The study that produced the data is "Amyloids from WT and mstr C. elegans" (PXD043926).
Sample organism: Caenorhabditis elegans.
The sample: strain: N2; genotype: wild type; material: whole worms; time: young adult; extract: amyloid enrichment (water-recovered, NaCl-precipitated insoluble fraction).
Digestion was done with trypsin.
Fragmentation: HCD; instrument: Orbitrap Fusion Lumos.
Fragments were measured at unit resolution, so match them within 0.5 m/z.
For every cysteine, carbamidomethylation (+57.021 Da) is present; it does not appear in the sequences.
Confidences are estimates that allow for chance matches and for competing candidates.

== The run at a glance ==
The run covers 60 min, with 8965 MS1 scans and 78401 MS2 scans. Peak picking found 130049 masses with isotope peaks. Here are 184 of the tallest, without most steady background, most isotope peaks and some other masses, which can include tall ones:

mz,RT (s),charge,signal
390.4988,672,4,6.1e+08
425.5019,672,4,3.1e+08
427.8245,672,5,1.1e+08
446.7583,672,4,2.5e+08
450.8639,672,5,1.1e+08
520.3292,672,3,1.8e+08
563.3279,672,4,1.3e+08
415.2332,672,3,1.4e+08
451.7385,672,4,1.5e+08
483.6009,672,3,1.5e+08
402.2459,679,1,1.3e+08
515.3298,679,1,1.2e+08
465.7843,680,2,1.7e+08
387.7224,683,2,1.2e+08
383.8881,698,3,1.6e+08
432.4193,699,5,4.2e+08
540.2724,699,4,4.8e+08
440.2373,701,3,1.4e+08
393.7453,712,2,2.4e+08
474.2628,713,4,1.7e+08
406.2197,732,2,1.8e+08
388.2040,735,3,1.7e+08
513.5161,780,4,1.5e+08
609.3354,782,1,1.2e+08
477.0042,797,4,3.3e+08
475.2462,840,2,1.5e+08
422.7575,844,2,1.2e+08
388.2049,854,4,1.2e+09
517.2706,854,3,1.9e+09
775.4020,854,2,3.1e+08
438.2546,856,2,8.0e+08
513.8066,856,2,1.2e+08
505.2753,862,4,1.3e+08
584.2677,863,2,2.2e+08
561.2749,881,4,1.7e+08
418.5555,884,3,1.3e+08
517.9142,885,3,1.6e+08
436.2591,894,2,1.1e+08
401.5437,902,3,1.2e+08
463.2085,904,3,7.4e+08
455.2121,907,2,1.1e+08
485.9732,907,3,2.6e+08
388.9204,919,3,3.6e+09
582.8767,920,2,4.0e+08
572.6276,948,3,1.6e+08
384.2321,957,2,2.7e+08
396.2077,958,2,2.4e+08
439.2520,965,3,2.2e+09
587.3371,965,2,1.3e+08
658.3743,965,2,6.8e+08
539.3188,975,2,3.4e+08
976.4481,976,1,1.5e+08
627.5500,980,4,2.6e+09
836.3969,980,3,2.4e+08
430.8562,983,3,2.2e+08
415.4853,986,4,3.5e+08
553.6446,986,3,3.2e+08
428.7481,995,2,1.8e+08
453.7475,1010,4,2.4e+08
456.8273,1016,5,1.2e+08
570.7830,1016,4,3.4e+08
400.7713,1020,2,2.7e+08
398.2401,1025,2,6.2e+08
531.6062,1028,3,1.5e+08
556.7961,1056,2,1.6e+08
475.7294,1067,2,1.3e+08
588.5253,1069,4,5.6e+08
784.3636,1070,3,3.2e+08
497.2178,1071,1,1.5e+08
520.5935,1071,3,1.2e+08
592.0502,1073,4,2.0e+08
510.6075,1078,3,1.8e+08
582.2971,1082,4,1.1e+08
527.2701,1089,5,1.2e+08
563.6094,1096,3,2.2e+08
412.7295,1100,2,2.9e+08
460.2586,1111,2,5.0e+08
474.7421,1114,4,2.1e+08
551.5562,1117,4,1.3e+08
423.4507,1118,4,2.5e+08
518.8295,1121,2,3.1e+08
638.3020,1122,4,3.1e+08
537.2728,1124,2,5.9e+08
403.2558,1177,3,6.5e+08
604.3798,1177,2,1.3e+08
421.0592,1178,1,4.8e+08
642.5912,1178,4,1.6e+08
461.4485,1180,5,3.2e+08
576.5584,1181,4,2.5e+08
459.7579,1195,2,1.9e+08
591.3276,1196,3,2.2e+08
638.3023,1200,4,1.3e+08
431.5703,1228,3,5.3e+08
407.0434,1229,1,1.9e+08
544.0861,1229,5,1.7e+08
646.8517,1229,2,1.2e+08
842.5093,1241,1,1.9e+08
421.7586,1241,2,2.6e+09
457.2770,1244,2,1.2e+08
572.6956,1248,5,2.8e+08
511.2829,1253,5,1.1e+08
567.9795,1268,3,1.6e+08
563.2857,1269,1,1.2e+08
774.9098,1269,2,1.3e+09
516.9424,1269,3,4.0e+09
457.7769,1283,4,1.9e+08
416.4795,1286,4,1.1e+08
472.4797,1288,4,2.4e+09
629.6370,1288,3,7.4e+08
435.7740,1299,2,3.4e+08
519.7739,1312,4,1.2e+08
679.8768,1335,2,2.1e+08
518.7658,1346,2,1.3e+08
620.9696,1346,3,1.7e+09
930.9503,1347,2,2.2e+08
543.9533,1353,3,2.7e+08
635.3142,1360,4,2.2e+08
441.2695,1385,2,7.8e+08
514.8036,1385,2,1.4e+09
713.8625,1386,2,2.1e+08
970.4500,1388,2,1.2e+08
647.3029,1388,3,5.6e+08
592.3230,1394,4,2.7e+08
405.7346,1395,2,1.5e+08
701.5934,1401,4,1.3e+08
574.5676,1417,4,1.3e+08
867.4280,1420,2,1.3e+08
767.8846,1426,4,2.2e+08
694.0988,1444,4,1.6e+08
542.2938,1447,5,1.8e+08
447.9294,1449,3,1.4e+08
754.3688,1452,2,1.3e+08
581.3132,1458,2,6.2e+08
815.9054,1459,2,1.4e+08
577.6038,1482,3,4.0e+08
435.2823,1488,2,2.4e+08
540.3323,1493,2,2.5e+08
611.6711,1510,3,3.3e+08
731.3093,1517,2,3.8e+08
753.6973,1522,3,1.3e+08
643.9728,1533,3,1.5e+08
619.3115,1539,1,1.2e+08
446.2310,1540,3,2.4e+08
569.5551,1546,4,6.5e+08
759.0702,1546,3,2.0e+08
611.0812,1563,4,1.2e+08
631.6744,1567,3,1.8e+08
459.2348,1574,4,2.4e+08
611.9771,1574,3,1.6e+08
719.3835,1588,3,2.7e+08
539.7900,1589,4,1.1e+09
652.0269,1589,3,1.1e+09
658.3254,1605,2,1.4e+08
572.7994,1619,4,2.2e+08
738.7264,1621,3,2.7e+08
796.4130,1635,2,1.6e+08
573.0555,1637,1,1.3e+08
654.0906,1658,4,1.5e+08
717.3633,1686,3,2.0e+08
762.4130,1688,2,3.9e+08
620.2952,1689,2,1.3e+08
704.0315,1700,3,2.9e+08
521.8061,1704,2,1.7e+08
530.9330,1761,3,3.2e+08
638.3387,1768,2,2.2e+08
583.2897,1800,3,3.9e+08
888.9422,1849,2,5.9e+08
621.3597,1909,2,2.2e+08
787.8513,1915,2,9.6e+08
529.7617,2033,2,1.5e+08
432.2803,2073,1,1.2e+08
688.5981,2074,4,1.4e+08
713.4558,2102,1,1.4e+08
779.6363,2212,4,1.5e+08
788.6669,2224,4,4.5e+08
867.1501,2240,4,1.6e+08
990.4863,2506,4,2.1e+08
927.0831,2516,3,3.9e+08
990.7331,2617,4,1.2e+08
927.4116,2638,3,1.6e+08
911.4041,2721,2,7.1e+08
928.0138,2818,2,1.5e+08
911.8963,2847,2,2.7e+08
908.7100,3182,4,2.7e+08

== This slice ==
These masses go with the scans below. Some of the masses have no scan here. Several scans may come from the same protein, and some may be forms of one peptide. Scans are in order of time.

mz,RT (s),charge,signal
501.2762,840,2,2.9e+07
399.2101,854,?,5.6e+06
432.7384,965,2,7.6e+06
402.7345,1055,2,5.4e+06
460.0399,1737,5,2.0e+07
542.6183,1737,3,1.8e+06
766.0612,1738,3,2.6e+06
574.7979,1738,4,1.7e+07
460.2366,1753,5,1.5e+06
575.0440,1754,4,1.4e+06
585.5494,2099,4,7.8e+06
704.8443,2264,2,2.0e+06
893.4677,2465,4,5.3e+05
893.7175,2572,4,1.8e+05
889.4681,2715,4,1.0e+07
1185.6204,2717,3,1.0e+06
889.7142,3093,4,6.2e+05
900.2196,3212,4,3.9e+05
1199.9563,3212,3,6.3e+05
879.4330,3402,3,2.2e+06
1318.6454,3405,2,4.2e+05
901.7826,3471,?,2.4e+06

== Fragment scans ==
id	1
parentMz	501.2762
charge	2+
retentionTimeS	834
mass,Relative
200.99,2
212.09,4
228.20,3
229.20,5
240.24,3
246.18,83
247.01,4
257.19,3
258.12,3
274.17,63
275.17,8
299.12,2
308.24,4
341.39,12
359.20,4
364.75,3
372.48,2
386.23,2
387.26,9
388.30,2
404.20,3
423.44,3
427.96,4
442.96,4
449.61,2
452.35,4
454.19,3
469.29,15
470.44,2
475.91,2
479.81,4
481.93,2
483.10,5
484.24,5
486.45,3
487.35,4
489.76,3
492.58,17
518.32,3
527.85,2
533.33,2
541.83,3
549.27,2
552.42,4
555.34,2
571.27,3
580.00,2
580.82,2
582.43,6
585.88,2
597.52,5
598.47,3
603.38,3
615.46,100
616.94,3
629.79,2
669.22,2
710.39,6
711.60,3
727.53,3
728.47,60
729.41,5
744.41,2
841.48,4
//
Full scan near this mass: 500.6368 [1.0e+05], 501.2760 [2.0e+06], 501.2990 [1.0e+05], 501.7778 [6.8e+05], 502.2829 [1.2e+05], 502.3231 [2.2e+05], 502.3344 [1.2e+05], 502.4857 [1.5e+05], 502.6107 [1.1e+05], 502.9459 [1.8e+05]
Marked peaks: y3 +EKK = 404.20 | y4 +N = 518.32 | y5 +P = 615.46 | y6 +I = 728.47 | y7 +I = 841.48 | b2 +CI = 274.17 | b3 +I = 387.26 | b4 +P = 484.24 | y3-H2O = 386.23 | a2 = 246.18 | a3 = 359.20 | prec-H2O(2+) = 492.58 | b3 iso1 = 388.30 | y6 iso1 = 729.41
Likeliest peptide: CIIPNEKK
Confidence: very high
Source protein: Myosin-4 (unc-54, P02566) (or a close relative)

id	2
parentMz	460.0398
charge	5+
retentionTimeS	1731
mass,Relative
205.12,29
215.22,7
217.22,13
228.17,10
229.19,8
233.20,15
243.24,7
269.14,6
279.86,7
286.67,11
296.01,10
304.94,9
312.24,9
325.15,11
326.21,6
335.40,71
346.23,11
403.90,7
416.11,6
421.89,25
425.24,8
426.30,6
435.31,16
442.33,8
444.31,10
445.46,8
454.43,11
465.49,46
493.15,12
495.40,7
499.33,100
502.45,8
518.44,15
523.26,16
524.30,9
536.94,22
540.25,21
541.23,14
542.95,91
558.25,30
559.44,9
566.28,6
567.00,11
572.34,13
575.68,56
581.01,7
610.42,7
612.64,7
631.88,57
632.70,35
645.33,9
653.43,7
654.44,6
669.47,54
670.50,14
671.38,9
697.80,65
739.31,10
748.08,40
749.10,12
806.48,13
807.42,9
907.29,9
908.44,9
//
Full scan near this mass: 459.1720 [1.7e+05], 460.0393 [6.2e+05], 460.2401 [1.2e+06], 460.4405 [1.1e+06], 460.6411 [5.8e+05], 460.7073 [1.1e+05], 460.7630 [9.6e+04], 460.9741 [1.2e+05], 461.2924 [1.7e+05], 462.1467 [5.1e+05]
Marked peaks: y3 +FIR = 435.31 | y4 +H = 572.34 | y4(2+) = 286.67 | y5 +P = 669.47 | y5(2+) = 335.40 | y6 +H = 806.48 | y6(2+) = 403.90 | y7(2+) +T = 454.43 | y10(3+) +LNK = 421.89 | y11(2+) +M = 697.80 | y11(3+) = 465.49 | y12(2+) +T = 748.08 | y12(3+) = 499.33 | y13(3+) +M = 542.95 | b2 +ES = 217.22 | b4 +LN = 444.31 | b5 +N = 558.25 | b3-H2O = 312.24 | b5-H2O = 540.25 | b6-H2O = 653.43 | y9(2+) or b15(3+) = 575.68 | b5 iso1 = 559.44 | y5 iso1 = 670.50
Likeliest peptide: ESLNNLMTMLNKTHPHFIR
Confidence: very high
Source protein: Myosin-4 (unc-54, P02566)

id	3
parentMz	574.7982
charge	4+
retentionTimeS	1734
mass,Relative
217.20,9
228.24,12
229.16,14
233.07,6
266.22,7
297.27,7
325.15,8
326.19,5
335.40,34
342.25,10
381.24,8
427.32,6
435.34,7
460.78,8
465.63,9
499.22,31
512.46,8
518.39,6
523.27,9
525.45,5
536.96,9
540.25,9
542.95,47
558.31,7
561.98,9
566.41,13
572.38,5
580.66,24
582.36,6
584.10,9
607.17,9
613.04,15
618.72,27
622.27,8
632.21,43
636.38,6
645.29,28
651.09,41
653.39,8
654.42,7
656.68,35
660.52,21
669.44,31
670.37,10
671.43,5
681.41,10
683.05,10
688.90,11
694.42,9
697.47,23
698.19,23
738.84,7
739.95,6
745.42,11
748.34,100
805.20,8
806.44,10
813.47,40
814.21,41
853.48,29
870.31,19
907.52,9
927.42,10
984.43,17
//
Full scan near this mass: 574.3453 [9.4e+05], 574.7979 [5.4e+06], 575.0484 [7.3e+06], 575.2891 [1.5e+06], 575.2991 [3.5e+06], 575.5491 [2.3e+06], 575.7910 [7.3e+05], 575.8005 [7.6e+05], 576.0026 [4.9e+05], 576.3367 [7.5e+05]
The same neutral mass as scan 2, at another charge and at about the same time. The peaks in common include that scan's y4, y5, y5(2+), y6, y11(2+), y12(2+), y12(3+) and y13(3+).
Marked peaks: y3 +FIR = 435.34 | y4 +H = 572.38 | y5 +P = 669.44 | y5(2+) = 335.40 | y6 +H = 806.44 | y7 +T = 907.52 | y10(2+) +LNK = 632.21 | y11(2+) +M = 697.47 | y12(2+) +T = 748.34 | y12(3+) = 499.22 | y13(2+) +M = 813.47 | y13(3+) = 542.95 | y14(2+) +L = 870.31 | y15(2+) +N = 927.42 | y16(2+) +N = 984.43 | y16(3+) = 656.68 | b2 +ES = 217.20 | b5 +LNN = 558.31 | b4-NH3 = 427.32 | b5-H2O = 540.25 | b6-H2O = 653.39 | y5 iso1 = 670.37
Likeliest peptide: ESLNNLMTMLNKTHPHFIR
Confidence: very high
Source protein: Myosin-4 (unc-54, P02566)

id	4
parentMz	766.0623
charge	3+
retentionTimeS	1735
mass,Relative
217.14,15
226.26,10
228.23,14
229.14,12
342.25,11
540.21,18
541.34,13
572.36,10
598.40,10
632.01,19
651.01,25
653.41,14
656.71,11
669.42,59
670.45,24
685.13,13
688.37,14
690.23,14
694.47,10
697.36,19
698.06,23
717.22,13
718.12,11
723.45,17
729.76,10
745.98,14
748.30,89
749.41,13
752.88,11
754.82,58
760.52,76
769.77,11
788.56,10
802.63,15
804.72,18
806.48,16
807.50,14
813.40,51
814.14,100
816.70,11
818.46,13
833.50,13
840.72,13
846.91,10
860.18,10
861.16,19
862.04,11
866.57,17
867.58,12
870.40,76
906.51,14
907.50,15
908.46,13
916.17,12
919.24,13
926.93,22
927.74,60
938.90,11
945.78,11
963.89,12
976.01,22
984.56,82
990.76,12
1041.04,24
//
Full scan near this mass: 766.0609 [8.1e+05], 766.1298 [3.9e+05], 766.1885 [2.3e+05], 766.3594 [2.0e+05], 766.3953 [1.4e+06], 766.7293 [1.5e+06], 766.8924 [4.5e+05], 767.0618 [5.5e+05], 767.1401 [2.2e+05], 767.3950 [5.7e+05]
Same neutral mass as scan 3, in a different charge state and at about the same time. Shared peaks include scan 3's y6, y7, y10(2+), y11(2+), y12(2+), y13(2+), y14(2+) and y15(2+).
Marked peaks: y4 = 572.36 | y5 +P = 669.42 | y6 +H = 806.48 | y7 +T = 907.50 | y10(2+) +LNK = 632.01 | y11(2+) +M = 697.36 | y12(2+) +T = 748.30 | y13(2+) +M = 813.40 | y14(2+) +L = 870.40 | y15(2+) +N = 926.93 | b2 +ES = 217.14 | b13(2+) = 745.98 | b5-H2O = 540.21 | b6-H2O = 653.41 | prec-H2O(3+) = 760.52 | y5 iso1 = 670.45
Likeliest peptide: ESLNNLMTMLNKTHPHFIR
Confidence: very high
Source protein: Myosin-4 (unc-54, P02566)

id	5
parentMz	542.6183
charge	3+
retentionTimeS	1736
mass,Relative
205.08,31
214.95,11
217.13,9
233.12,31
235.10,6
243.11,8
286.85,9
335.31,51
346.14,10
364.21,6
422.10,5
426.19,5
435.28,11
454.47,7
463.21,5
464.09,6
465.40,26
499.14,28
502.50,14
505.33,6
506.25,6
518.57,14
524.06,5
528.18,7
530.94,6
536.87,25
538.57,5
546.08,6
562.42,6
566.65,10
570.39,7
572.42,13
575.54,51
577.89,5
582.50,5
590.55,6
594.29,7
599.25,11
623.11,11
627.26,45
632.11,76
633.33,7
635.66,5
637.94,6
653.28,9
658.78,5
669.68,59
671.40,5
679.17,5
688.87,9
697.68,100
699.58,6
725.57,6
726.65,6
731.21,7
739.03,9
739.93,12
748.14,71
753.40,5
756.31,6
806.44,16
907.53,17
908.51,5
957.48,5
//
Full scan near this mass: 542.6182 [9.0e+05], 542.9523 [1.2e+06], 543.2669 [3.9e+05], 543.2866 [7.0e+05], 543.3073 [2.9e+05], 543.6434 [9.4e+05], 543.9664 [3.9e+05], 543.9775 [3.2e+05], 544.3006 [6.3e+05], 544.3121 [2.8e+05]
Against scan 2, this peptide measures about 670.33 Da lighter. The two peak together, so the shorter may have broken off the longer in the ion source. Shared peaks include that scan's y4(2+), y5(2+), y6, y7(2+), y11(2+), y11(3+), y12(2+) and y12(3+).
Marked peaks: y3 +FIR = 435.28 | y4 +H = 572.42 | y4(2+) = 286.85 | y5(2+) +P = 335.31 | y6 +H = 806.44 | y7 +T = 907.53 | y7(2+) = 454.47 | y8(2+) +K = 518.57 | y9(2+) +N = 575.54 | y10(2+) +L = 632.11 | y11(2+) +M = 697.68 | y11(3+) = 465.40 | y12(2+) +T = 748.14 | y12(3+) = 499.14 | b2 +MT = 233.12 | b3 +M = 364.21 | b8 = 957.48 | b11(2+) +PHF = 669.68 | y10-H2O(2+) = 623.11 | y12-H2O(2+) = 739.03 | a2 = 205.08 | b3-H2O or y8(3+) = 346.14 | y11-NH3(2+) or y11-H2O(2+) = 688.87 | prec-H2O(3+) = 536.87 | y7 iso1 = 908.51
Likeliest peptide: MTMLNKTHPHFIR
Confidence: very high
Source protein: Myosin-4 (unc-54, P02566)

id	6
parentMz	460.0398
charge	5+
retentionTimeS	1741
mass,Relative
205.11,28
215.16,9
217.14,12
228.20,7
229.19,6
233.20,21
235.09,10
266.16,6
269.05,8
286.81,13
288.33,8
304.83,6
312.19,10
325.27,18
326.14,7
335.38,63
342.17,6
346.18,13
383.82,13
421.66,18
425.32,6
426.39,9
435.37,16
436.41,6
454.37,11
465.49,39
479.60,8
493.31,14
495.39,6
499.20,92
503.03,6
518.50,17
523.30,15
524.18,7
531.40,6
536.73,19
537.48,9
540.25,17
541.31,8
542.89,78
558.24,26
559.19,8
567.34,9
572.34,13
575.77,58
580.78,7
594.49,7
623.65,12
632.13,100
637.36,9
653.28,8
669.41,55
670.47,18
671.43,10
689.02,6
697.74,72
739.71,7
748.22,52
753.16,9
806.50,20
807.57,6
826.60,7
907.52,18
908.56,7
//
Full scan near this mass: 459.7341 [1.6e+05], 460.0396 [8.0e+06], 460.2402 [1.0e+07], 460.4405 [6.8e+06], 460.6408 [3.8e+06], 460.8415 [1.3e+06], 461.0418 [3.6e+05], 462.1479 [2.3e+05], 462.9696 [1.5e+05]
Same precursor as scan 2 and at about the same time. The peaks in common include that scan's y5(2+), y6, y7(2+), y11(2+), y11(3+), y12(2+), y12(3+) and y13(3+).
Marked peaks: y2 +IR = 288.33 | y3 +F = 435.37 | y4 +H = 572.34 | y4(2+) = 286.81 | y5 +P = 669.41 | y5(2+) = 335.38 | y6 +H = 806.50 | y7 +T = 907.52 | y7(2+) = 454.37 | y8(2+) +K = 518.50 | y10(2+) +LN = 632.13 | y11(2+) +M = 697.74 | y11(3+) = 465.49 | y12(2+) +T = 748.22 | y12(3+) = 499.20 | y13(3+) +M = 542.89 | b2 +ES = 217.14 | b5 +LNN = 558.24 | b3-H2O = 312.19 | b5-H2O = 540.25 | b6-H2O = 653.28 | y9(2+) or b15(3+) = 575.77 | y3 iso1 = 436.41 | b5 iso1 = 559.19 | y5 iso1 = 670.47 | y6 iso1 = 807.57 | y7 iso1 = 908.56
Likeliest peptide: ESLNNLMTMLNKTHPHFIR
Confidence: very high
Source protein: Myosin-4 (unc-54, P02566)

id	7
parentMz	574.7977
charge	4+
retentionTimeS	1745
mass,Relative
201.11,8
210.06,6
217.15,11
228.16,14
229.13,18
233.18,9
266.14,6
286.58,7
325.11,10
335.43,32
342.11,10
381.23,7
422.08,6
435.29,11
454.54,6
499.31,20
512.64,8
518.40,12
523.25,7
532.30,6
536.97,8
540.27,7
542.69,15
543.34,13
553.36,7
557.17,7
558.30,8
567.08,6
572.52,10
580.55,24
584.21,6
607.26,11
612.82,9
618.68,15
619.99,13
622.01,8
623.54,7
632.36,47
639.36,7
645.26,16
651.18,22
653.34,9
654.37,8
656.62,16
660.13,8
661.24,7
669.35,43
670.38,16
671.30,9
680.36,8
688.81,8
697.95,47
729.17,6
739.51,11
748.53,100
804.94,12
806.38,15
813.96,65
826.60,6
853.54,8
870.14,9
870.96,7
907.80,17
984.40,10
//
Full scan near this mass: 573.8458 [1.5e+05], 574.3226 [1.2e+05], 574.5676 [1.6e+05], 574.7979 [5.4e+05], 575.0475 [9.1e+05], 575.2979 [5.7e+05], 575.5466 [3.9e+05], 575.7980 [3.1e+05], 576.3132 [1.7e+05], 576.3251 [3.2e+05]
Same neutral mass as scan 2, at another charge and at about the same time. The peaks in common include scan 2's b2, b5, y3, y5, y5(2+) and y6.
Marked peaks: y3 +FIR = 435.29 | y5 +PH = 669.35 | y5(2+) = 335.43 | y6 +H = 806.38 | y14(2+) = 870.14 | y14(3+) = 580.55 | y15(3+) +N = 618.68 | y16(2+) +N = 984.40 | y16(3+) = 656.62 | b2 +ES = 217.15 | b5 +LNN = 558.30 | b5-H2O = 540.27 | b6-H2O = 653.34 | y5 iso1 = 670.38
Likeliest peptide: ESLNNLMTMLNKTHPHFIR
Confidence: very high
Source protein: Myosin-4 (unc-54, P02566)

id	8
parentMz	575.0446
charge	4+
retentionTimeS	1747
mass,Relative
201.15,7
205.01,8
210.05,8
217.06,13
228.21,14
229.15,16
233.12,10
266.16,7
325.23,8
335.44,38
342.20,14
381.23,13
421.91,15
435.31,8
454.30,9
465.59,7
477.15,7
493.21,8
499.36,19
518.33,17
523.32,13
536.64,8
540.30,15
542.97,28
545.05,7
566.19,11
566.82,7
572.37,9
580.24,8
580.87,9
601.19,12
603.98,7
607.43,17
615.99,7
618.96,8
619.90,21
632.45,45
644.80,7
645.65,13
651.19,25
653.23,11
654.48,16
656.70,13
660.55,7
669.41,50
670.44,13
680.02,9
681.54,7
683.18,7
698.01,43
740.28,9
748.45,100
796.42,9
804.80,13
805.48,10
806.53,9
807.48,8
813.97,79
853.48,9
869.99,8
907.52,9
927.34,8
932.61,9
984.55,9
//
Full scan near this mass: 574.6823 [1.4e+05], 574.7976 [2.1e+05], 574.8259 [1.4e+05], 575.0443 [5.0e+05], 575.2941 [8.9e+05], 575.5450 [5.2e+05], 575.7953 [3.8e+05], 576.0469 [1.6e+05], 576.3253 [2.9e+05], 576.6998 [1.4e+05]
Compared with scan 4, this peptide measures about 0.98 Da heavier. Shared peaks include that scan's b2, y4, y5, y7, y10(2+), y12(2+) and y15(2+).
Marked peaks: y3 +FIR = 435.31 | y4 +H = 572.37 | y5 +P = 669.41 | y5(2+) = 335.44 | y7 +TH = 907.52 | y7(2+) = 454.30 | y10(2+) +LN[Deamidated]K = 632.45 | y11(2+) +M = 698.01 | y12(2+) +T = 748.45 | y13(2+) +M = 813.97 | y14(3+) +L = 580.87 | y15(2+) +N = 927.34 | y15(3+) = 618.96 | y16(2+) +N = 984.55 | b2 +ES = 217.06 | y9-H2O(2+) = 566.82 | b5-H2O = 540.30 | b6-H2O = 653.23 | y5 iso1 = 670.44
Likeliest peptide: ESLNNLMTMLN[Deamidated]KTHPHFIR
Confidence: high
Source protein: Myosin-4 (unc-54, P02566)

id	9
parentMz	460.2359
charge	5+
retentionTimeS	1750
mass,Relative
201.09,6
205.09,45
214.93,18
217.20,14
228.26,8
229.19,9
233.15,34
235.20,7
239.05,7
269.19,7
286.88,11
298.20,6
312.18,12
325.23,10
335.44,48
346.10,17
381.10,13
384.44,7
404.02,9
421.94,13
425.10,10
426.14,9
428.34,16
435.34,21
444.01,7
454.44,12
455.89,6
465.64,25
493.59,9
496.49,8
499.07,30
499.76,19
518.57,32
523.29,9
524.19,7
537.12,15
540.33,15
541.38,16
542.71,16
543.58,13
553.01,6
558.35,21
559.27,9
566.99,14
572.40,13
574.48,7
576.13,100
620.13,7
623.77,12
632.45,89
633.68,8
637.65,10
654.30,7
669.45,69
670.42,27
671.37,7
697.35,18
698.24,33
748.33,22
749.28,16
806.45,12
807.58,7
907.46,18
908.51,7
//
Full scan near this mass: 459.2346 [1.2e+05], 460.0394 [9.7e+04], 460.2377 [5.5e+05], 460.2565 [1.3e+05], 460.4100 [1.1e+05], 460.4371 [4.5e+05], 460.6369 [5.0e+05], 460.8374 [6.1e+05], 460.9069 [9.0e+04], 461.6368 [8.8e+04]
Same neutral mass as scan 8, in a different charge state and at about the same time. Recurring here: that scan's y4, y5, y5(2+), y7, y7(2+), y10(2+), y11(2+) and y12(2+).
Marked peaks: y3 +FIR = 435.34 | y4 +H = 572.40 | y4(2+) = 286.88 | y5 +P = 669.45 | y5(2+) = 335.44 | y6 +H = 806.45 | y6(2+) = 404.02 | y7 +T = 907.46 | y7(2+) = 454.44 | y9(2+) +N[Deamidated]K = 576.13 | y9(3+) = 384.44 | y10(2+) +L = 632.45 | y11(2+) +M = 698.24 | y12(2+) +T = 748.33 | b2 +ES = 217.20 | b5 +LNN = 558.35 | b10(2+) = 574.48 | b3-H2O = 312.18 | b5-H2O = 540.33 | b5-NH3 = 541.38 | b6-NH3 = 654.30 | b5 iso1 = 559.27 | y5 iso1 = 670.42 | y6 iso1 = 807.58 | y7 iso1 = 908.51
Likeliest peptide: ESLNNLMTMLN[Deamidated]KTHPHFIR
Confidence: high
Source protein: Myosin-4 (unc-54, P02566)

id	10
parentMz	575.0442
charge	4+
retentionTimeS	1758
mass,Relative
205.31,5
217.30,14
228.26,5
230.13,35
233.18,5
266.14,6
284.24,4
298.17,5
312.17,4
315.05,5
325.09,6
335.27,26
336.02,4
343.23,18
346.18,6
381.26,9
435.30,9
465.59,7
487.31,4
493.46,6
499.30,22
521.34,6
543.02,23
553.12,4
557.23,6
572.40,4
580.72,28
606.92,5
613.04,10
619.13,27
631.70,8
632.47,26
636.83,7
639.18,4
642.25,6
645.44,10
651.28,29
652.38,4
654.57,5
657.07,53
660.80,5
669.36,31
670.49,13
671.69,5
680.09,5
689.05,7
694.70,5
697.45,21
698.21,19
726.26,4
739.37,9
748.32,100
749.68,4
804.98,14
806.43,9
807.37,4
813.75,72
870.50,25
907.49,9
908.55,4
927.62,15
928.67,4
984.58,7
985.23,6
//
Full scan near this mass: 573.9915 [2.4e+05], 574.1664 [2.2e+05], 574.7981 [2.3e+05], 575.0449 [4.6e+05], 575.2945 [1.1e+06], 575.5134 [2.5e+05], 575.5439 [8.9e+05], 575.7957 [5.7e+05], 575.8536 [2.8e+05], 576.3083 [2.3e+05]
Same precursor as scan 8 and at about the same time. The peaks in common include scan 8's y5(2+), y7, y10(2+), y12(2+), y13(2+), y14(3+), y15(2+) and y16(2+).
Marked peaks: y3 +FIR = 435.30 | y4 +H = 572.40 | y5 +P = 669.36 | y5(2+) = 335.27 | y6 +H = 806.43 | y7 +T = 907.49 | y10(2+) +LN[Deamidated]K = 632.47 | y12(2+) +TM = 748.32 | y12(3+) = 499.30 | y13(2+) +M = 813.75 | y13(3+) = 543.02 | y14(2+) +L = 870.50 | y14(3+) = 580.72 | y15(2+) +N = 927.62 | y16(2+) +N = 984.58 | y16(3+) = 657.07 | b2 +ES = 217.30 | y12-H2O(2+) = 739.37 | y13-H2O(2+) = 804.98 | b3-H2O = 312.17 | y5 iso1 = 670.49 | y6 iso1 = 807.37 | y7 iso1 = 908.55
Likeliest peptide: ESLNNLMTMLN[Deamidated]KTHPHFIR
Confidence: high
Source protein: Myosin-4 (unc-54, P02566)

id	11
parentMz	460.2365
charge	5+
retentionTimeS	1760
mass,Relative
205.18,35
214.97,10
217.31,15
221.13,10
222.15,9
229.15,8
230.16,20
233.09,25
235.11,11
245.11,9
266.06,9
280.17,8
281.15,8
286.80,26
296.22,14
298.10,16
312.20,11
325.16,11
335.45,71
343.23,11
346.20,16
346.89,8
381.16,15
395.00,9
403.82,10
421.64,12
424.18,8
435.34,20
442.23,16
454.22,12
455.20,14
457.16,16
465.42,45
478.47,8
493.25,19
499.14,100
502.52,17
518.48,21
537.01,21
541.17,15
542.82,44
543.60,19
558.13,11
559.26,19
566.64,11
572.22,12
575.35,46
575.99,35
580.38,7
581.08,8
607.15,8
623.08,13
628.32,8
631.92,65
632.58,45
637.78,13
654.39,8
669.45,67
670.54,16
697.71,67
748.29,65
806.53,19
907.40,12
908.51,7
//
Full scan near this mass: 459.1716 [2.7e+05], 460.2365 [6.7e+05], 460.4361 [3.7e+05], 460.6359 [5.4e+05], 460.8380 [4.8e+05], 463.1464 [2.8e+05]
Same neutral mass as scan 10, in a different charge state and at about the same time. A modification may sit on another residue here, which would move the fragments between the two sites. The peaks in common include that scan's y5, y5(2+), y6, y7, y12(2+), y12(3+), y13(3+) and y14(3+).
Marked peaks: y3 +FIR = 435.34 | y4 +H = 572.22 | y5 +P = 669.45 | y5(2+) = 335.45 | y6 +H = 806.53 | y7 +T = 907.40 | y11(2+) = 697.71 | y11(3+) = 465.42 | y12(2+) +T = 748.29 | y12(3+) = 499.14 | y13(3+) +M = 542.82 | y14(3+) +L = 580.38 | b2 +ES = 217.31 | b5 +LNN[Deamidated] = 559.26 | b3-H2O = 312.20 | b6-H2O = 654.39 | b9(2+) or y8(2+) = 518.48 | b11-H2O(2+) or y10-H2O(2+) = 623.08 | y10(2+) or b11(2+) = 631.92 | y5 iso1 = 670.54 | y7 iso1 = 908.51
Likeliest peptide: ESLNN[Deamidated]LMTMLNKTHPHFIR
Confidence: low
Alternatives: ESLN[Deamidated]NLMTMLNKTHPHFIR - very low; ESLNNLMTMLN[Deamidated]KTHPHFIR - very low
The site of the modification is ambiguous.
Source protein: Myosin-4 (unc-54, P02566)

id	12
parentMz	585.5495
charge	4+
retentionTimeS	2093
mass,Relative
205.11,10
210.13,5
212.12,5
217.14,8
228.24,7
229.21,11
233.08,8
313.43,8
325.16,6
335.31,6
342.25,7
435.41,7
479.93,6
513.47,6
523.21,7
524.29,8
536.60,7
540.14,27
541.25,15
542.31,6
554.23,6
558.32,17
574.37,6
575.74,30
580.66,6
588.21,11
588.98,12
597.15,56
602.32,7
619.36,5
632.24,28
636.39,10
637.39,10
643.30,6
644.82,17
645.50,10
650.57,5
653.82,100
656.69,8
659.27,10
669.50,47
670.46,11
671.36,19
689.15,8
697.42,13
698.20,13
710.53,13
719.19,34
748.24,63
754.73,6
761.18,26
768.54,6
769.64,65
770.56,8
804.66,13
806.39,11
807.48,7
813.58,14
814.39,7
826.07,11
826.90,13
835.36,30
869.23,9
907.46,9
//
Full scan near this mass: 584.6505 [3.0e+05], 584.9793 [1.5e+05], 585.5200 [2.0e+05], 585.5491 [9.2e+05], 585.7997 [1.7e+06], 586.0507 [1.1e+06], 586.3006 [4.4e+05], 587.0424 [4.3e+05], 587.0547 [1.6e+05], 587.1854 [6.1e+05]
Against scan 4, this peptide measures about 43.00 Da heavier. Recurring here: that scan's b2, y5, y6 and y7. Shifted by that mass, divided by the ion's charge: that scan's y10(2+) to 653.82, y11(2+) to 719.19, y12(2+) to 769.64, y13(2+) to 835.36.
Marked peaks: y3 +FIR = 435.41 | y5 +PH = 669.50 | y5(2+) = 335.31 | y6 +H = 806.39 | y7 +T = 907.46 | y9(2+) +NK[Carbamyl] = 597.15 | y10(2+) +L = 653.82 | y11(2+) +M = 719.19 | y12(2+) +T = 769.64 | y13(2+) +M = 835.36 | b2 +ES = 217.14 | b5 +LNN = 558.32 | b6 +L = 671.36 | b10(2+) = 574.37 | y8(2+) or b5-H2O = 540.14 | y5 iso1 = 670.46 | y6 iso1 = 807.48
Likeliest peptide: ESLNNLMTMLNK[Carbamyl]THPHFIR
Confidence: moderate
Source protein: Myosin-4 (unc-54, P02566), if the peptide is right

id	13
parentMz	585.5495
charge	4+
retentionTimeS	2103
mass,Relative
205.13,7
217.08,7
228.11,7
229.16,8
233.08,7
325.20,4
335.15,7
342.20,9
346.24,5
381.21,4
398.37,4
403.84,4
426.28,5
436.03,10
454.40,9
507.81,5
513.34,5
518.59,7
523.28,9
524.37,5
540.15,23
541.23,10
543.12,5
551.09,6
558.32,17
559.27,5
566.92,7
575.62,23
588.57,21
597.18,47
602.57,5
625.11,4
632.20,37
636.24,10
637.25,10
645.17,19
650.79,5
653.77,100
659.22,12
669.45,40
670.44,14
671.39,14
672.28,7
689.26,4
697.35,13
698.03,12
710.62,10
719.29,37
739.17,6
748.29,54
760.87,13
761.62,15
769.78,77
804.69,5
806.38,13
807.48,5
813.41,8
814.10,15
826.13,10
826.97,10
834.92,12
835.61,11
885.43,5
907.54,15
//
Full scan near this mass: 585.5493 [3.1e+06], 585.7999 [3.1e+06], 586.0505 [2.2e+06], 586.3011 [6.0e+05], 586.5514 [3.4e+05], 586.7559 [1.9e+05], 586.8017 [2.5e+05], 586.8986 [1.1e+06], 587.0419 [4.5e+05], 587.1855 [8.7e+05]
Marked peaks: none
Likeliest peptide: no peptide assigned

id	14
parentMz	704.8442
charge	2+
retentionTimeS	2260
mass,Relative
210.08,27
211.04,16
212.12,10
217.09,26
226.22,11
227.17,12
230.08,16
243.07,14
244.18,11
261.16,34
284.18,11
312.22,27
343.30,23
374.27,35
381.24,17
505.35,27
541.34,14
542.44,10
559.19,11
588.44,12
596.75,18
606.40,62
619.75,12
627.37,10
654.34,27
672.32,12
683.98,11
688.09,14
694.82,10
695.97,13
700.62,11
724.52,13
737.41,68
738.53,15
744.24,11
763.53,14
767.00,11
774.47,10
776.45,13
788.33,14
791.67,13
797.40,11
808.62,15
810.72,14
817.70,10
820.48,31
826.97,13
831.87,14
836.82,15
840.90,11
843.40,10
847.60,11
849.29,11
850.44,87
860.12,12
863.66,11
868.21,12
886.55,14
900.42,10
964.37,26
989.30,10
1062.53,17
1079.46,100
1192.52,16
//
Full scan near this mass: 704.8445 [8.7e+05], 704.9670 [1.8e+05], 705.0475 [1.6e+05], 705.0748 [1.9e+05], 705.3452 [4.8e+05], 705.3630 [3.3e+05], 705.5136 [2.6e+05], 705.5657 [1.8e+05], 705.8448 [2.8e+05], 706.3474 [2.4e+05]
Marked peaks: y2 +NK = 261.16 | y3 +L = 374.27 | y4 +M = 505.35 | y5 +T = 606.40 | y6 +M = 737.41 | y7 +L = 850.44 | y8 +N = 964.37 | y9 +N[Deamidated] = 1079.46 | y10 +L = 1192.52 | b2 +ES = 217.09 | b5 +LN[Deamidated]N = 559.19 | b6 +L = 672.32 | y2-H2O = 243.07 | y9-NH3 = 1062.53 | b3-H2O = 312.22 | b6-H2O = 654.34 | prec-H2O(2+) = 695.97 | y6 iso1 = 738.53
Likeliest peptide: ESLN[Deamidated]NLMTMLNK
Confidence: high
Alternatives: ESLNN[Deamidated]LMTMLNK - very low
The site of the modification is ambiguous.
Source protein: Myosin-4 (unc-54, P02566)

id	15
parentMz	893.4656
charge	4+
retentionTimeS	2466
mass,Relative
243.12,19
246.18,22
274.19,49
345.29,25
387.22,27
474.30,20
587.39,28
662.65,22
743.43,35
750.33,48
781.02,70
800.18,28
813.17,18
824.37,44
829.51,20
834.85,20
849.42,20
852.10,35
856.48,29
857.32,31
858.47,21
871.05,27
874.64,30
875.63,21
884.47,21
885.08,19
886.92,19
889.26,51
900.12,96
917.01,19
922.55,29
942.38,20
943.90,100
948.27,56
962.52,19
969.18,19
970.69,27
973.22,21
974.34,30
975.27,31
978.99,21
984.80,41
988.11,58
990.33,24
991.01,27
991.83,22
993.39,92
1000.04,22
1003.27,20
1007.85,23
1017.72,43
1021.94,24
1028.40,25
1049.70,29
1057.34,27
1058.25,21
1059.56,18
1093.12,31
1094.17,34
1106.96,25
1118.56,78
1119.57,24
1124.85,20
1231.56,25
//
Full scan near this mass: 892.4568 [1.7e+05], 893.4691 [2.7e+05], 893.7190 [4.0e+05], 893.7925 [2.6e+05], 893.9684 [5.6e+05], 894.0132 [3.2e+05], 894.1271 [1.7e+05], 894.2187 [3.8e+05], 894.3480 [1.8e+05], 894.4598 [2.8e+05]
Marked peaks: y3 +GIR = 345.29 | y4 +E = 474.30 | y5 +L = 587.39 | y7 +GV = 743.43 | y8 +N = 857.32 | y9 +C = 1017.72 | y10 +T = 1118.56 | y11 +L = 1231.56 | y16(2+) = 900.12 | b2 +CI = 274.19 | b3 +I = 387.22 | b16(2+) = 886.92 | b18(2+) +LV = 993.39 | b18(3+) = 662.65 | b19(2+) +L = 1049.70 | b21(3+) +NQ = 781.02 | a2 = 246.18 | b17(2+) or b25(3+) = 943.90 | prec-H2O(4+) = 889.26 | y8 iso1 = 858.47 | y10 iso1 = 1119.57
Likeliest peptide: CIIPNEKKQSGM[Oxidation]IDAALVLNQLTCNGVLEGIR
Confidence: very high
Source protein: Myosin-4 (unc-54, P02566) (or a close relative)

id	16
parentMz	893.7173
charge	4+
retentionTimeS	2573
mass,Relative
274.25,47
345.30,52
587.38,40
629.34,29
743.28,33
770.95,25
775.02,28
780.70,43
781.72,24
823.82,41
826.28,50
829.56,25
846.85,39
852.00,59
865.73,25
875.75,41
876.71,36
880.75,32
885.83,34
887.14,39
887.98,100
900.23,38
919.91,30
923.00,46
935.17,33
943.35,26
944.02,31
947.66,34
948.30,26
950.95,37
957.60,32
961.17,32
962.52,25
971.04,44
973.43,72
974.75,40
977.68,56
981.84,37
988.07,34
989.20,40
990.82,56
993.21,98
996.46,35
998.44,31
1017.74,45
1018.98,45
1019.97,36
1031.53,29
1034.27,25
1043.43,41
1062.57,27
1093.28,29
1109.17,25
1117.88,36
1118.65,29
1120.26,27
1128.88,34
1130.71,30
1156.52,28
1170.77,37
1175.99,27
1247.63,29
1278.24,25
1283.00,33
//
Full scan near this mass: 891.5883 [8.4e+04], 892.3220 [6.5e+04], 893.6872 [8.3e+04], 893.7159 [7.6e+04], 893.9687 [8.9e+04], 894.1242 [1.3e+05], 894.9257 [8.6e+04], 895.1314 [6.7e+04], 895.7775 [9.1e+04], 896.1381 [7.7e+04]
Marked peaks: y3 +GIR = 345.30 | y5 +LE = 587.38 | y7 +GV = 743.28 | y9 +CN = 1017.74 | y16(2+) = 900.23 | y18(2+) +AA = 971.04 | y29(3+) = 1062.57 | b2 +CI = 274.25 | b16(2+) = 887.14 | b18(2+) +LV = 993.21 | b21(2+) +LNQ = 1170.77
Likeliest peptide: CIIPNEKKQSGM[Oxidation]IDAALVLNQLTCNGVLEGIR selected as M+1
Confidence: moderate
Alternatives: CIIP[Oxidation]NEKKQSGMIDAALVLNQLTCNGVLEGIR selected as M+1 - very low
The site of the modification is ambiguous.
Source protein: Myosin-4 (unc-54, P02566) (or a close relative)

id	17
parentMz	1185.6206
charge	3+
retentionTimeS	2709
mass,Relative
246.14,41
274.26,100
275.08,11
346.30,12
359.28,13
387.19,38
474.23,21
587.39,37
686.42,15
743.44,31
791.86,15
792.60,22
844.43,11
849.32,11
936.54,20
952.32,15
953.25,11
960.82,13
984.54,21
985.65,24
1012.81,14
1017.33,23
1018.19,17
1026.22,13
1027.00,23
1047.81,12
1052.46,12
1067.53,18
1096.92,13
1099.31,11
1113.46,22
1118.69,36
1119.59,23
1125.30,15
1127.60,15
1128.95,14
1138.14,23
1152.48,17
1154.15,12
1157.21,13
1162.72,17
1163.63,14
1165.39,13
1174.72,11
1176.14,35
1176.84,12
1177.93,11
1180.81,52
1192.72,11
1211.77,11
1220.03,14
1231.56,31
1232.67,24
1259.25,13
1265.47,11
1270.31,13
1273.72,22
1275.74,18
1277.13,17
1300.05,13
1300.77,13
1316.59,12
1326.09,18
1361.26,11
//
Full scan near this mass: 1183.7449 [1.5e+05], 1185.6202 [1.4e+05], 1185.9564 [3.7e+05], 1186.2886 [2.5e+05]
Relative to scan 15, the neutral mass is about 15.99 Da lighter. The peaks in common include that scan's b2, b3, y4, y5, y7, y9, y10 and y11.
Marked peaks: y4 = 474.23 | y5 +L = 587.39 | y6 +V = 686.42 | y7 +G = 743.44 | y9 +CN = 1017.33 | y10 +T = 1118.69 | y11 +L = 1231.56 | b2 +CI = 274.26 | b3 +I = 387.19 | b21(2+) = 1162.72 | a2 = 246.14 | a3 = 359.28 | y9 iso1 = 1018.19 | y10 iso1 = 1119.59 | y11 iso1 = 1232.67
Likeliest peptide: CIIPNEKKQSGMIDAALVLNQLTCNGVLEGIR
Confidence: high
Source protein: Myosin-4 (unc-54, P02566) (or a close relative)

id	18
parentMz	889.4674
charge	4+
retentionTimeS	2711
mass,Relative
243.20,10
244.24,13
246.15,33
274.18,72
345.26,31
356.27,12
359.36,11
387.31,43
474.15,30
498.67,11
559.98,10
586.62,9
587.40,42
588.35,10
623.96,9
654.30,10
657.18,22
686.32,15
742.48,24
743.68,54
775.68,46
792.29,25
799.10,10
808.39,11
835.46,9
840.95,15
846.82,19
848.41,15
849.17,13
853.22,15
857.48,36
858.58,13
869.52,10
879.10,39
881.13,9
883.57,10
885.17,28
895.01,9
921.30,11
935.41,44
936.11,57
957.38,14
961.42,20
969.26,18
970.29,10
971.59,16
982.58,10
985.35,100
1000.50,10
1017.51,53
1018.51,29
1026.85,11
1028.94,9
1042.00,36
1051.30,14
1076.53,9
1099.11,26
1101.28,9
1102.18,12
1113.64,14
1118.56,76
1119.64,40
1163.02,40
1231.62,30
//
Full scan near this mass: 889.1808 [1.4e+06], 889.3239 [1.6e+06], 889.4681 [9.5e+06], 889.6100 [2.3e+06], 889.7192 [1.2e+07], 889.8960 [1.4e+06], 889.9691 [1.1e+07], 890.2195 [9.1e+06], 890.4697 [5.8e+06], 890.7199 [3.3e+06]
Same neutral mass as scan 17, at another charge and at about the same time. Recurring here: that scan's b3, b21(2+), y4, y5, y6, y9, y10 and y11.
Marked peaks: y3 +GIR = 345.26 | y4 +E = 474.15 | y5 +L = 587.40 | y6 +V = 686.32 | y8 +NG = 857.48 | y9 +C = 1017.51 | y10 +T = 1118.56 | y10(2+) = 559.98 | y11 +L = 1231.62 | b2 +CI = 274.18 | b3 +I = 387.31 | b16(2+) = 879.10 | b16(3+) = 586.62 | b18(2+) +LV = 985.35 | b19(2+) +L = 1042.00 | b21(2+) +NQ = 1163.02 | b21(3+) = 775.68 | y9-NH3 = 1000.50 | a2 = 246.15 | b17(2+) or y17(2+) = 935.41 | prec-H2O(4+) = 885.17 | y5 iso1 = 588.35 | y8 iso1 = 858.58 | y9 iso1 = 1018.51 | y10 iso1 = 1119.64
Likeliest peptide: CIIPNEKKQSGMIDAALVLNQLTCNGVLEGIR
Confidence: very high
Source protein: Myosin-4 (unc-54, P02566) (or a close relative)

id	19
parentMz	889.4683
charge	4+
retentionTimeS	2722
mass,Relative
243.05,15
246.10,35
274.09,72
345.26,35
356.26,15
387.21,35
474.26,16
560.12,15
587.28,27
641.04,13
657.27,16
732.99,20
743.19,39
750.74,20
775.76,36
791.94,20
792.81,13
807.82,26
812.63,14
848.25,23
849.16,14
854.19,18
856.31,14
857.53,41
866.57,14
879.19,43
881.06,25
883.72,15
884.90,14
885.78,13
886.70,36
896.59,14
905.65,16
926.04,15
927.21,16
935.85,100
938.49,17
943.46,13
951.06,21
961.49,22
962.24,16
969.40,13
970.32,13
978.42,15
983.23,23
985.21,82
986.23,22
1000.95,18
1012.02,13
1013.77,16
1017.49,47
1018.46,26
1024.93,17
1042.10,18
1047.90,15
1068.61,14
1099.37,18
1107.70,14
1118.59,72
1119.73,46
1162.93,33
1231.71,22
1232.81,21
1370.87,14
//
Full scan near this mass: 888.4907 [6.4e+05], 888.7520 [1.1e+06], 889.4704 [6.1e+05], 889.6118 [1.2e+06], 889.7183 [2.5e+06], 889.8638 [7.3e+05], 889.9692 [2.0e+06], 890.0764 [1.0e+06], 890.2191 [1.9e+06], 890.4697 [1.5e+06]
The same precursor as scan 18 and at about the same time. The peaks in common include scan 18's b21(3+), y3, y4, y5, y8, y9, y10 and y11.
Marked peaks: y3 +GIR = 345.26 | y4 +E = 474.26 | y5 +L = 587.28 | y8 +NGV = 857.53 | y9 +C = 1017.49 | y10 +T = 1118.59 | y11 +L = 1231.71 | b2 +CI = 274.09 | b3 +I = 387.21 | b16(2+) = 879.19 | b18(2+) +LV = 985.21 | b18(3+) = 657.27 | b20(3+) +LN = 732.99 | b21(2+) +Q = 1162.93 | b21(3+) = 775.76 | a2 = 246.10 | y17(2+) or b17(2+) = 935.85 | y9 iso1 = 1018.46 | y10 iso1 = 1119.73 | y11 iso1 = 1232.81
Likeliest peptide: CIIPNEKKQSGMIDAALVLNQLTCNGVLEGIR
Confidence: very high
Source protein: Myosin-4 (unc-54, P02566) (or a close relative)

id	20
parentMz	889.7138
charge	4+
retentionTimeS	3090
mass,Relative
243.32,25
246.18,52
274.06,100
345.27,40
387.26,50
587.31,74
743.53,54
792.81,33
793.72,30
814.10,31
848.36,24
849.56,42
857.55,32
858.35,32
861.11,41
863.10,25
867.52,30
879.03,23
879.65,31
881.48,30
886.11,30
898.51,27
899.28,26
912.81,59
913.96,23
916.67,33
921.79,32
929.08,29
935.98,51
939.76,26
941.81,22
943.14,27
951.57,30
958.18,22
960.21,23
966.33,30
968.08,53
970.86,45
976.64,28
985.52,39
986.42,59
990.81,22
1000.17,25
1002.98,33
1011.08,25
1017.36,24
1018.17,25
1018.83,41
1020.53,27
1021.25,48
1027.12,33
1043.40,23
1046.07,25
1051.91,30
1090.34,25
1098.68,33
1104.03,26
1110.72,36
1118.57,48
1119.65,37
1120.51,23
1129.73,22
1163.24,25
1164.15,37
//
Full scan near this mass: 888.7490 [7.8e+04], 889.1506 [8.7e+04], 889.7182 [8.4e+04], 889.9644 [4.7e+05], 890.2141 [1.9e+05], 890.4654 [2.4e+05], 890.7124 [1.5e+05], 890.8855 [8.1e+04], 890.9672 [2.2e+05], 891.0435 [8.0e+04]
Marked peaks: y3 +GIR = 345.27 | y5 +LE = 587.31 | y7 +GV = 743.53 | y8 +N = 857.55 | y10 +TC = 1118.57 | y18(2+) = 970.86 | b2 +CI = 274.06 | b3 +I = 387.26 | b16(2+) = 879.65 | b18(2+) +LV = 985.52 | b21(2+) +LNQ = 1163.24 | b27(3+) = 990.81 | b18-H2O(2+) = 976.64 | a2 = 246.18 | b17(2+) or y17(2+) = 935.98 | b20-H2O(2+) or b30(3+) = 1090.34 | y10 iso1 = 1119.65
Likeliest peptide: CIIPN[Deamidated]EKKQSGMIDAALVLNQLTCNGVLEGIR
Confidence: low
Alternatives: CIIPNEKKQSGMIDAALVLNQLTCN[Deamidated]GVLEGIR - very low; CIIPNEKKQ[Deamidated]SGMIDAALVLNQLTCNGVLEGIR - very low; CIIPNEKKQSGMIDAALVLN[Deamidated]QLTCNGVLEGIR - very low
The site of the modification is ambiguous.
Source protein: Myosin-4 (unc-54, P02566) (or a close relative), if the peptide is right

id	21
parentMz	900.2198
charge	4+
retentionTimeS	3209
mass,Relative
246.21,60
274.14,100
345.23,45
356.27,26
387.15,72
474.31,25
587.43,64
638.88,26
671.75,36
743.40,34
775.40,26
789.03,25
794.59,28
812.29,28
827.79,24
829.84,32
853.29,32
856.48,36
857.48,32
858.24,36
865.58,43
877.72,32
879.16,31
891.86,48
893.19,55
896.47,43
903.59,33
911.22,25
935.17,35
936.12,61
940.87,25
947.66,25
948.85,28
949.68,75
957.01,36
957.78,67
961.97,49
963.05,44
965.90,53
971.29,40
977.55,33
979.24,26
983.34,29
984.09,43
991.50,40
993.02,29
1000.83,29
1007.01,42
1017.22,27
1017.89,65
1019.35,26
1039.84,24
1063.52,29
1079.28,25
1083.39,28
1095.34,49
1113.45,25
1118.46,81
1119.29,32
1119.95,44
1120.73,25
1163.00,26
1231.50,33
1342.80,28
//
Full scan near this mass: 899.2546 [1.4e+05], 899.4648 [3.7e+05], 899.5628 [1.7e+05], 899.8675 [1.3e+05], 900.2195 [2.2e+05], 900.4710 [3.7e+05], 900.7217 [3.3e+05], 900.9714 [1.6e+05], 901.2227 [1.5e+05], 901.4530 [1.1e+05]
Marked peaks: none
Likeliest peptide: unidentified

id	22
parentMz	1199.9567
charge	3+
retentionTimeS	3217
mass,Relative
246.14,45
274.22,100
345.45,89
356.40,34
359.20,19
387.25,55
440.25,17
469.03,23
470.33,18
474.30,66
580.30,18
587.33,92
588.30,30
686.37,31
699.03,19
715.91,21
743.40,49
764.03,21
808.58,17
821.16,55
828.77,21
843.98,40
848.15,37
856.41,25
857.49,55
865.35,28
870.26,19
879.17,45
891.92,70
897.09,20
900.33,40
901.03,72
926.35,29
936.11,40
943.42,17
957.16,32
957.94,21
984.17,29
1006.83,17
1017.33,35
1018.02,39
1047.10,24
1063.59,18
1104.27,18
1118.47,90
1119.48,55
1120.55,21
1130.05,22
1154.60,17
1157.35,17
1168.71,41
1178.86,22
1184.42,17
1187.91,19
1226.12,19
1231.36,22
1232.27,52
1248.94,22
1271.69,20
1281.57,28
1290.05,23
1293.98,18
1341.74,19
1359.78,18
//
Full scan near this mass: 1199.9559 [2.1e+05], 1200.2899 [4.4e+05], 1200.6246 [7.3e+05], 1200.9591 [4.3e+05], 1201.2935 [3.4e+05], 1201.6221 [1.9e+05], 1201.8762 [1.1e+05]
Marked peaks: y4 = 474.30 | y5 +L = 587.33 | y6 +V = 686.37 | y7 +G = 743.40 | y8 +N = 857.49 | y9 +C = 1017.33 | y10 +T = 1118.47 | y12 +QL = 1359.78 | b2 +CI = 274.22 | b3 +I = 387.25 | b9 = 1154.60 | b17(2+) = 957.16 | b18(2+) +V = 1006.83 | b21(2+) +LNQ = 1184.42 | b30(3+) = 1104.27 | b5-H2O = 580.30 | b11-NH3 = 1281.57 | a2 = 246.14 | a3 = 359.20 | y16(2+) or b16(2+) = 900.33 | y25-H2O(2+) or y12-H2O = 1341.74 | y5 iso1 = 588.30 | y10 iso1 = 1119.48
Likeliest peptide: CIIPNEK[Carbamyl]KQSGMIDAALVLNQLTCNGVLEGIR
Confidence: low
Alternatives: CIIPNEKK[Carbamyl]QSGMIDAALVLNQLTCNGVLEGIR - low
The site of the modification is ambiguous.
Source protein: Myosin-4 (unc-54, P02566) (or a close relative)

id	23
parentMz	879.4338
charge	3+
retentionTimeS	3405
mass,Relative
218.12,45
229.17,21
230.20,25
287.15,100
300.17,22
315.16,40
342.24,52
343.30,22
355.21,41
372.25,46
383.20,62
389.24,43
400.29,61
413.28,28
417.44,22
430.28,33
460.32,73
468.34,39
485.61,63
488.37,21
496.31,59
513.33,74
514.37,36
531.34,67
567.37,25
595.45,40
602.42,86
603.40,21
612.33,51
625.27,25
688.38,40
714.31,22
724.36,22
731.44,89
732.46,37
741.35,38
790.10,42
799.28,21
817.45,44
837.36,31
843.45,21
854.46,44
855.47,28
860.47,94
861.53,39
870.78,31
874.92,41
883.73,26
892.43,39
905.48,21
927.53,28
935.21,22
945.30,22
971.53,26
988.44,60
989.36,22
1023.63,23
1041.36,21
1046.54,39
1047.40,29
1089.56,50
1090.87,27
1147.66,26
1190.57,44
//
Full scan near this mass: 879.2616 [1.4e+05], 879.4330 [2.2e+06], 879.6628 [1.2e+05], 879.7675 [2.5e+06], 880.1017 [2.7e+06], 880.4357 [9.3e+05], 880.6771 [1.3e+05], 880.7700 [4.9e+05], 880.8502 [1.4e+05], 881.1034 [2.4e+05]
Marked peaks: y2 +AK = 218.12 | y3 +K[Carbamyl] = 389.24 | y4 +A = 460.32 | y5 +A = 531.34 | y6 +A = 602.42 | y7 +E = 731.44 | y8 +E = 860.47 | y9 +Q = 988.44 | y10 +T = 1089.56 | y11 +T = 1190.57 | y14(2+) +QDY = 799.28 | b3 +GND = 287.15 | b4 +L = 400.29 | b6 +LV = 612.33 | b7 +E = 741.35 | b8 +I = 854.46 | y8-NH3 = 843.45 | y9-NH3 = 971.53 | b4-NH3 = 383.20 | b5 or y5-H2O = 513.33 | y6 iso1 = 603.40 | y7 iso1 = 732.46 | b8 iso1 = 855.47 | y8 iso1 = 861.53 | y9 iso1 = 989.36
Likeliest peptide: GNDLLVEIWQDYTTQEEAAAK[Carbamyl]AK
Confidence: high
Source protein: Myosin-4 (unc-54, P02566)

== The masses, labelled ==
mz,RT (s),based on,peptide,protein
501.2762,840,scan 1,CIIPNEKK,unc-54 (or a close relative)
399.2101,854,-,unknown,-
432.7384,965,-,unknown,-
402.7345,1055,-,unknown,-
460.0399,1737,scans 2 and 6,ESLNNLMTMLNKTHPHFIR,unc-54
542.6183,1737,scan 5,MTMLNKTHPHFIR,unc-54
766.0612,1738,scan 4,ESLNNLMTMLNKTHPHFIR,unc-54
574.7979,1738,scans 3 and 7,ESLNNLMTMLNKTHPHFIR,unc-54
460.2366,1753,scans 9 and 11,ESLNNLMTMLN[Deamidated]KTHPHFIR,unc-54
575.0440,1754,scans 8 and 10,ESLNNLMTMLN[Deamidated]KTHPHFIR,unc-54
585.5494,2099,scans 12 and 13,ESLNNLMTMLNK[Carbamyl]THPHFIR (uncertain),"unc-54, if the peptide is right"
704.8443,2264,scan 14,ESLN[Deamidated]NLMTMLNK (site uncertain),unc-54
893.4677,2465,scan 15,CIIPNEKKQSGM[Oxidation]IDAALVLNQLTCNGVLEGIR,unc-54 (or a close relative)
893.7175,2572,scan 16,CIIPNEKKQSGM[Oxidation]IDAALVLNQLTCNGVLEGIR selected as M+1 (site uncertain),unc-54 (or a close relative)
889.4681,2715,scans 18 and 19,CIIPNEKKQSGMIDAALVLNQLTCNGVLEGIR,unc-54 (or a close relative)
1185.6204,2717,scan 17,CIIPNEKKQSGMIDAALVLNQLTCNGVLEGIR,unc-54 (or a close relative)
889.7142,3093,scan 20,CIIPN[Deamidated]EKKQSGMIDAALVLNQLTCNGVLEGIR (only a guess),"unc-54 (or a close relative), if the peptide is right"
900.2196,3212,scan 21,unknown,-
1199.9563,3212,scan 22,CIIPNEK[Carbamyl]KQSGMIDAALVLNQLTCNGVLEGIR (site uncertain),unc-54 (or a close relative)
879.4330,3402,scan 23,GNDLLVEIWQDYTTQEEAAAK[Carbamyl]AK,unc-54
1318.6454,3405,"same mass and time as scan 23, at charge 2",GNDLLVEIWQDYTTQEEAAAK[Carbamyl]AK,unc-54
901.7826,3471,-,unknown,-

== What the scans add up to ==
- Scans 1, 2, 3, 4, 5, 6, 7, 8, 9, 10, 11, 14, 15, 16, 17, 18, 19, 22 and 23: 6 peptides of Myosin-4 (unc-54, P02566). These scans cover residues 614-636 and 660-710 of its 1963 residues. 2 of the peptides could also come from a close relative. Scans 12 and 20 may belong here too.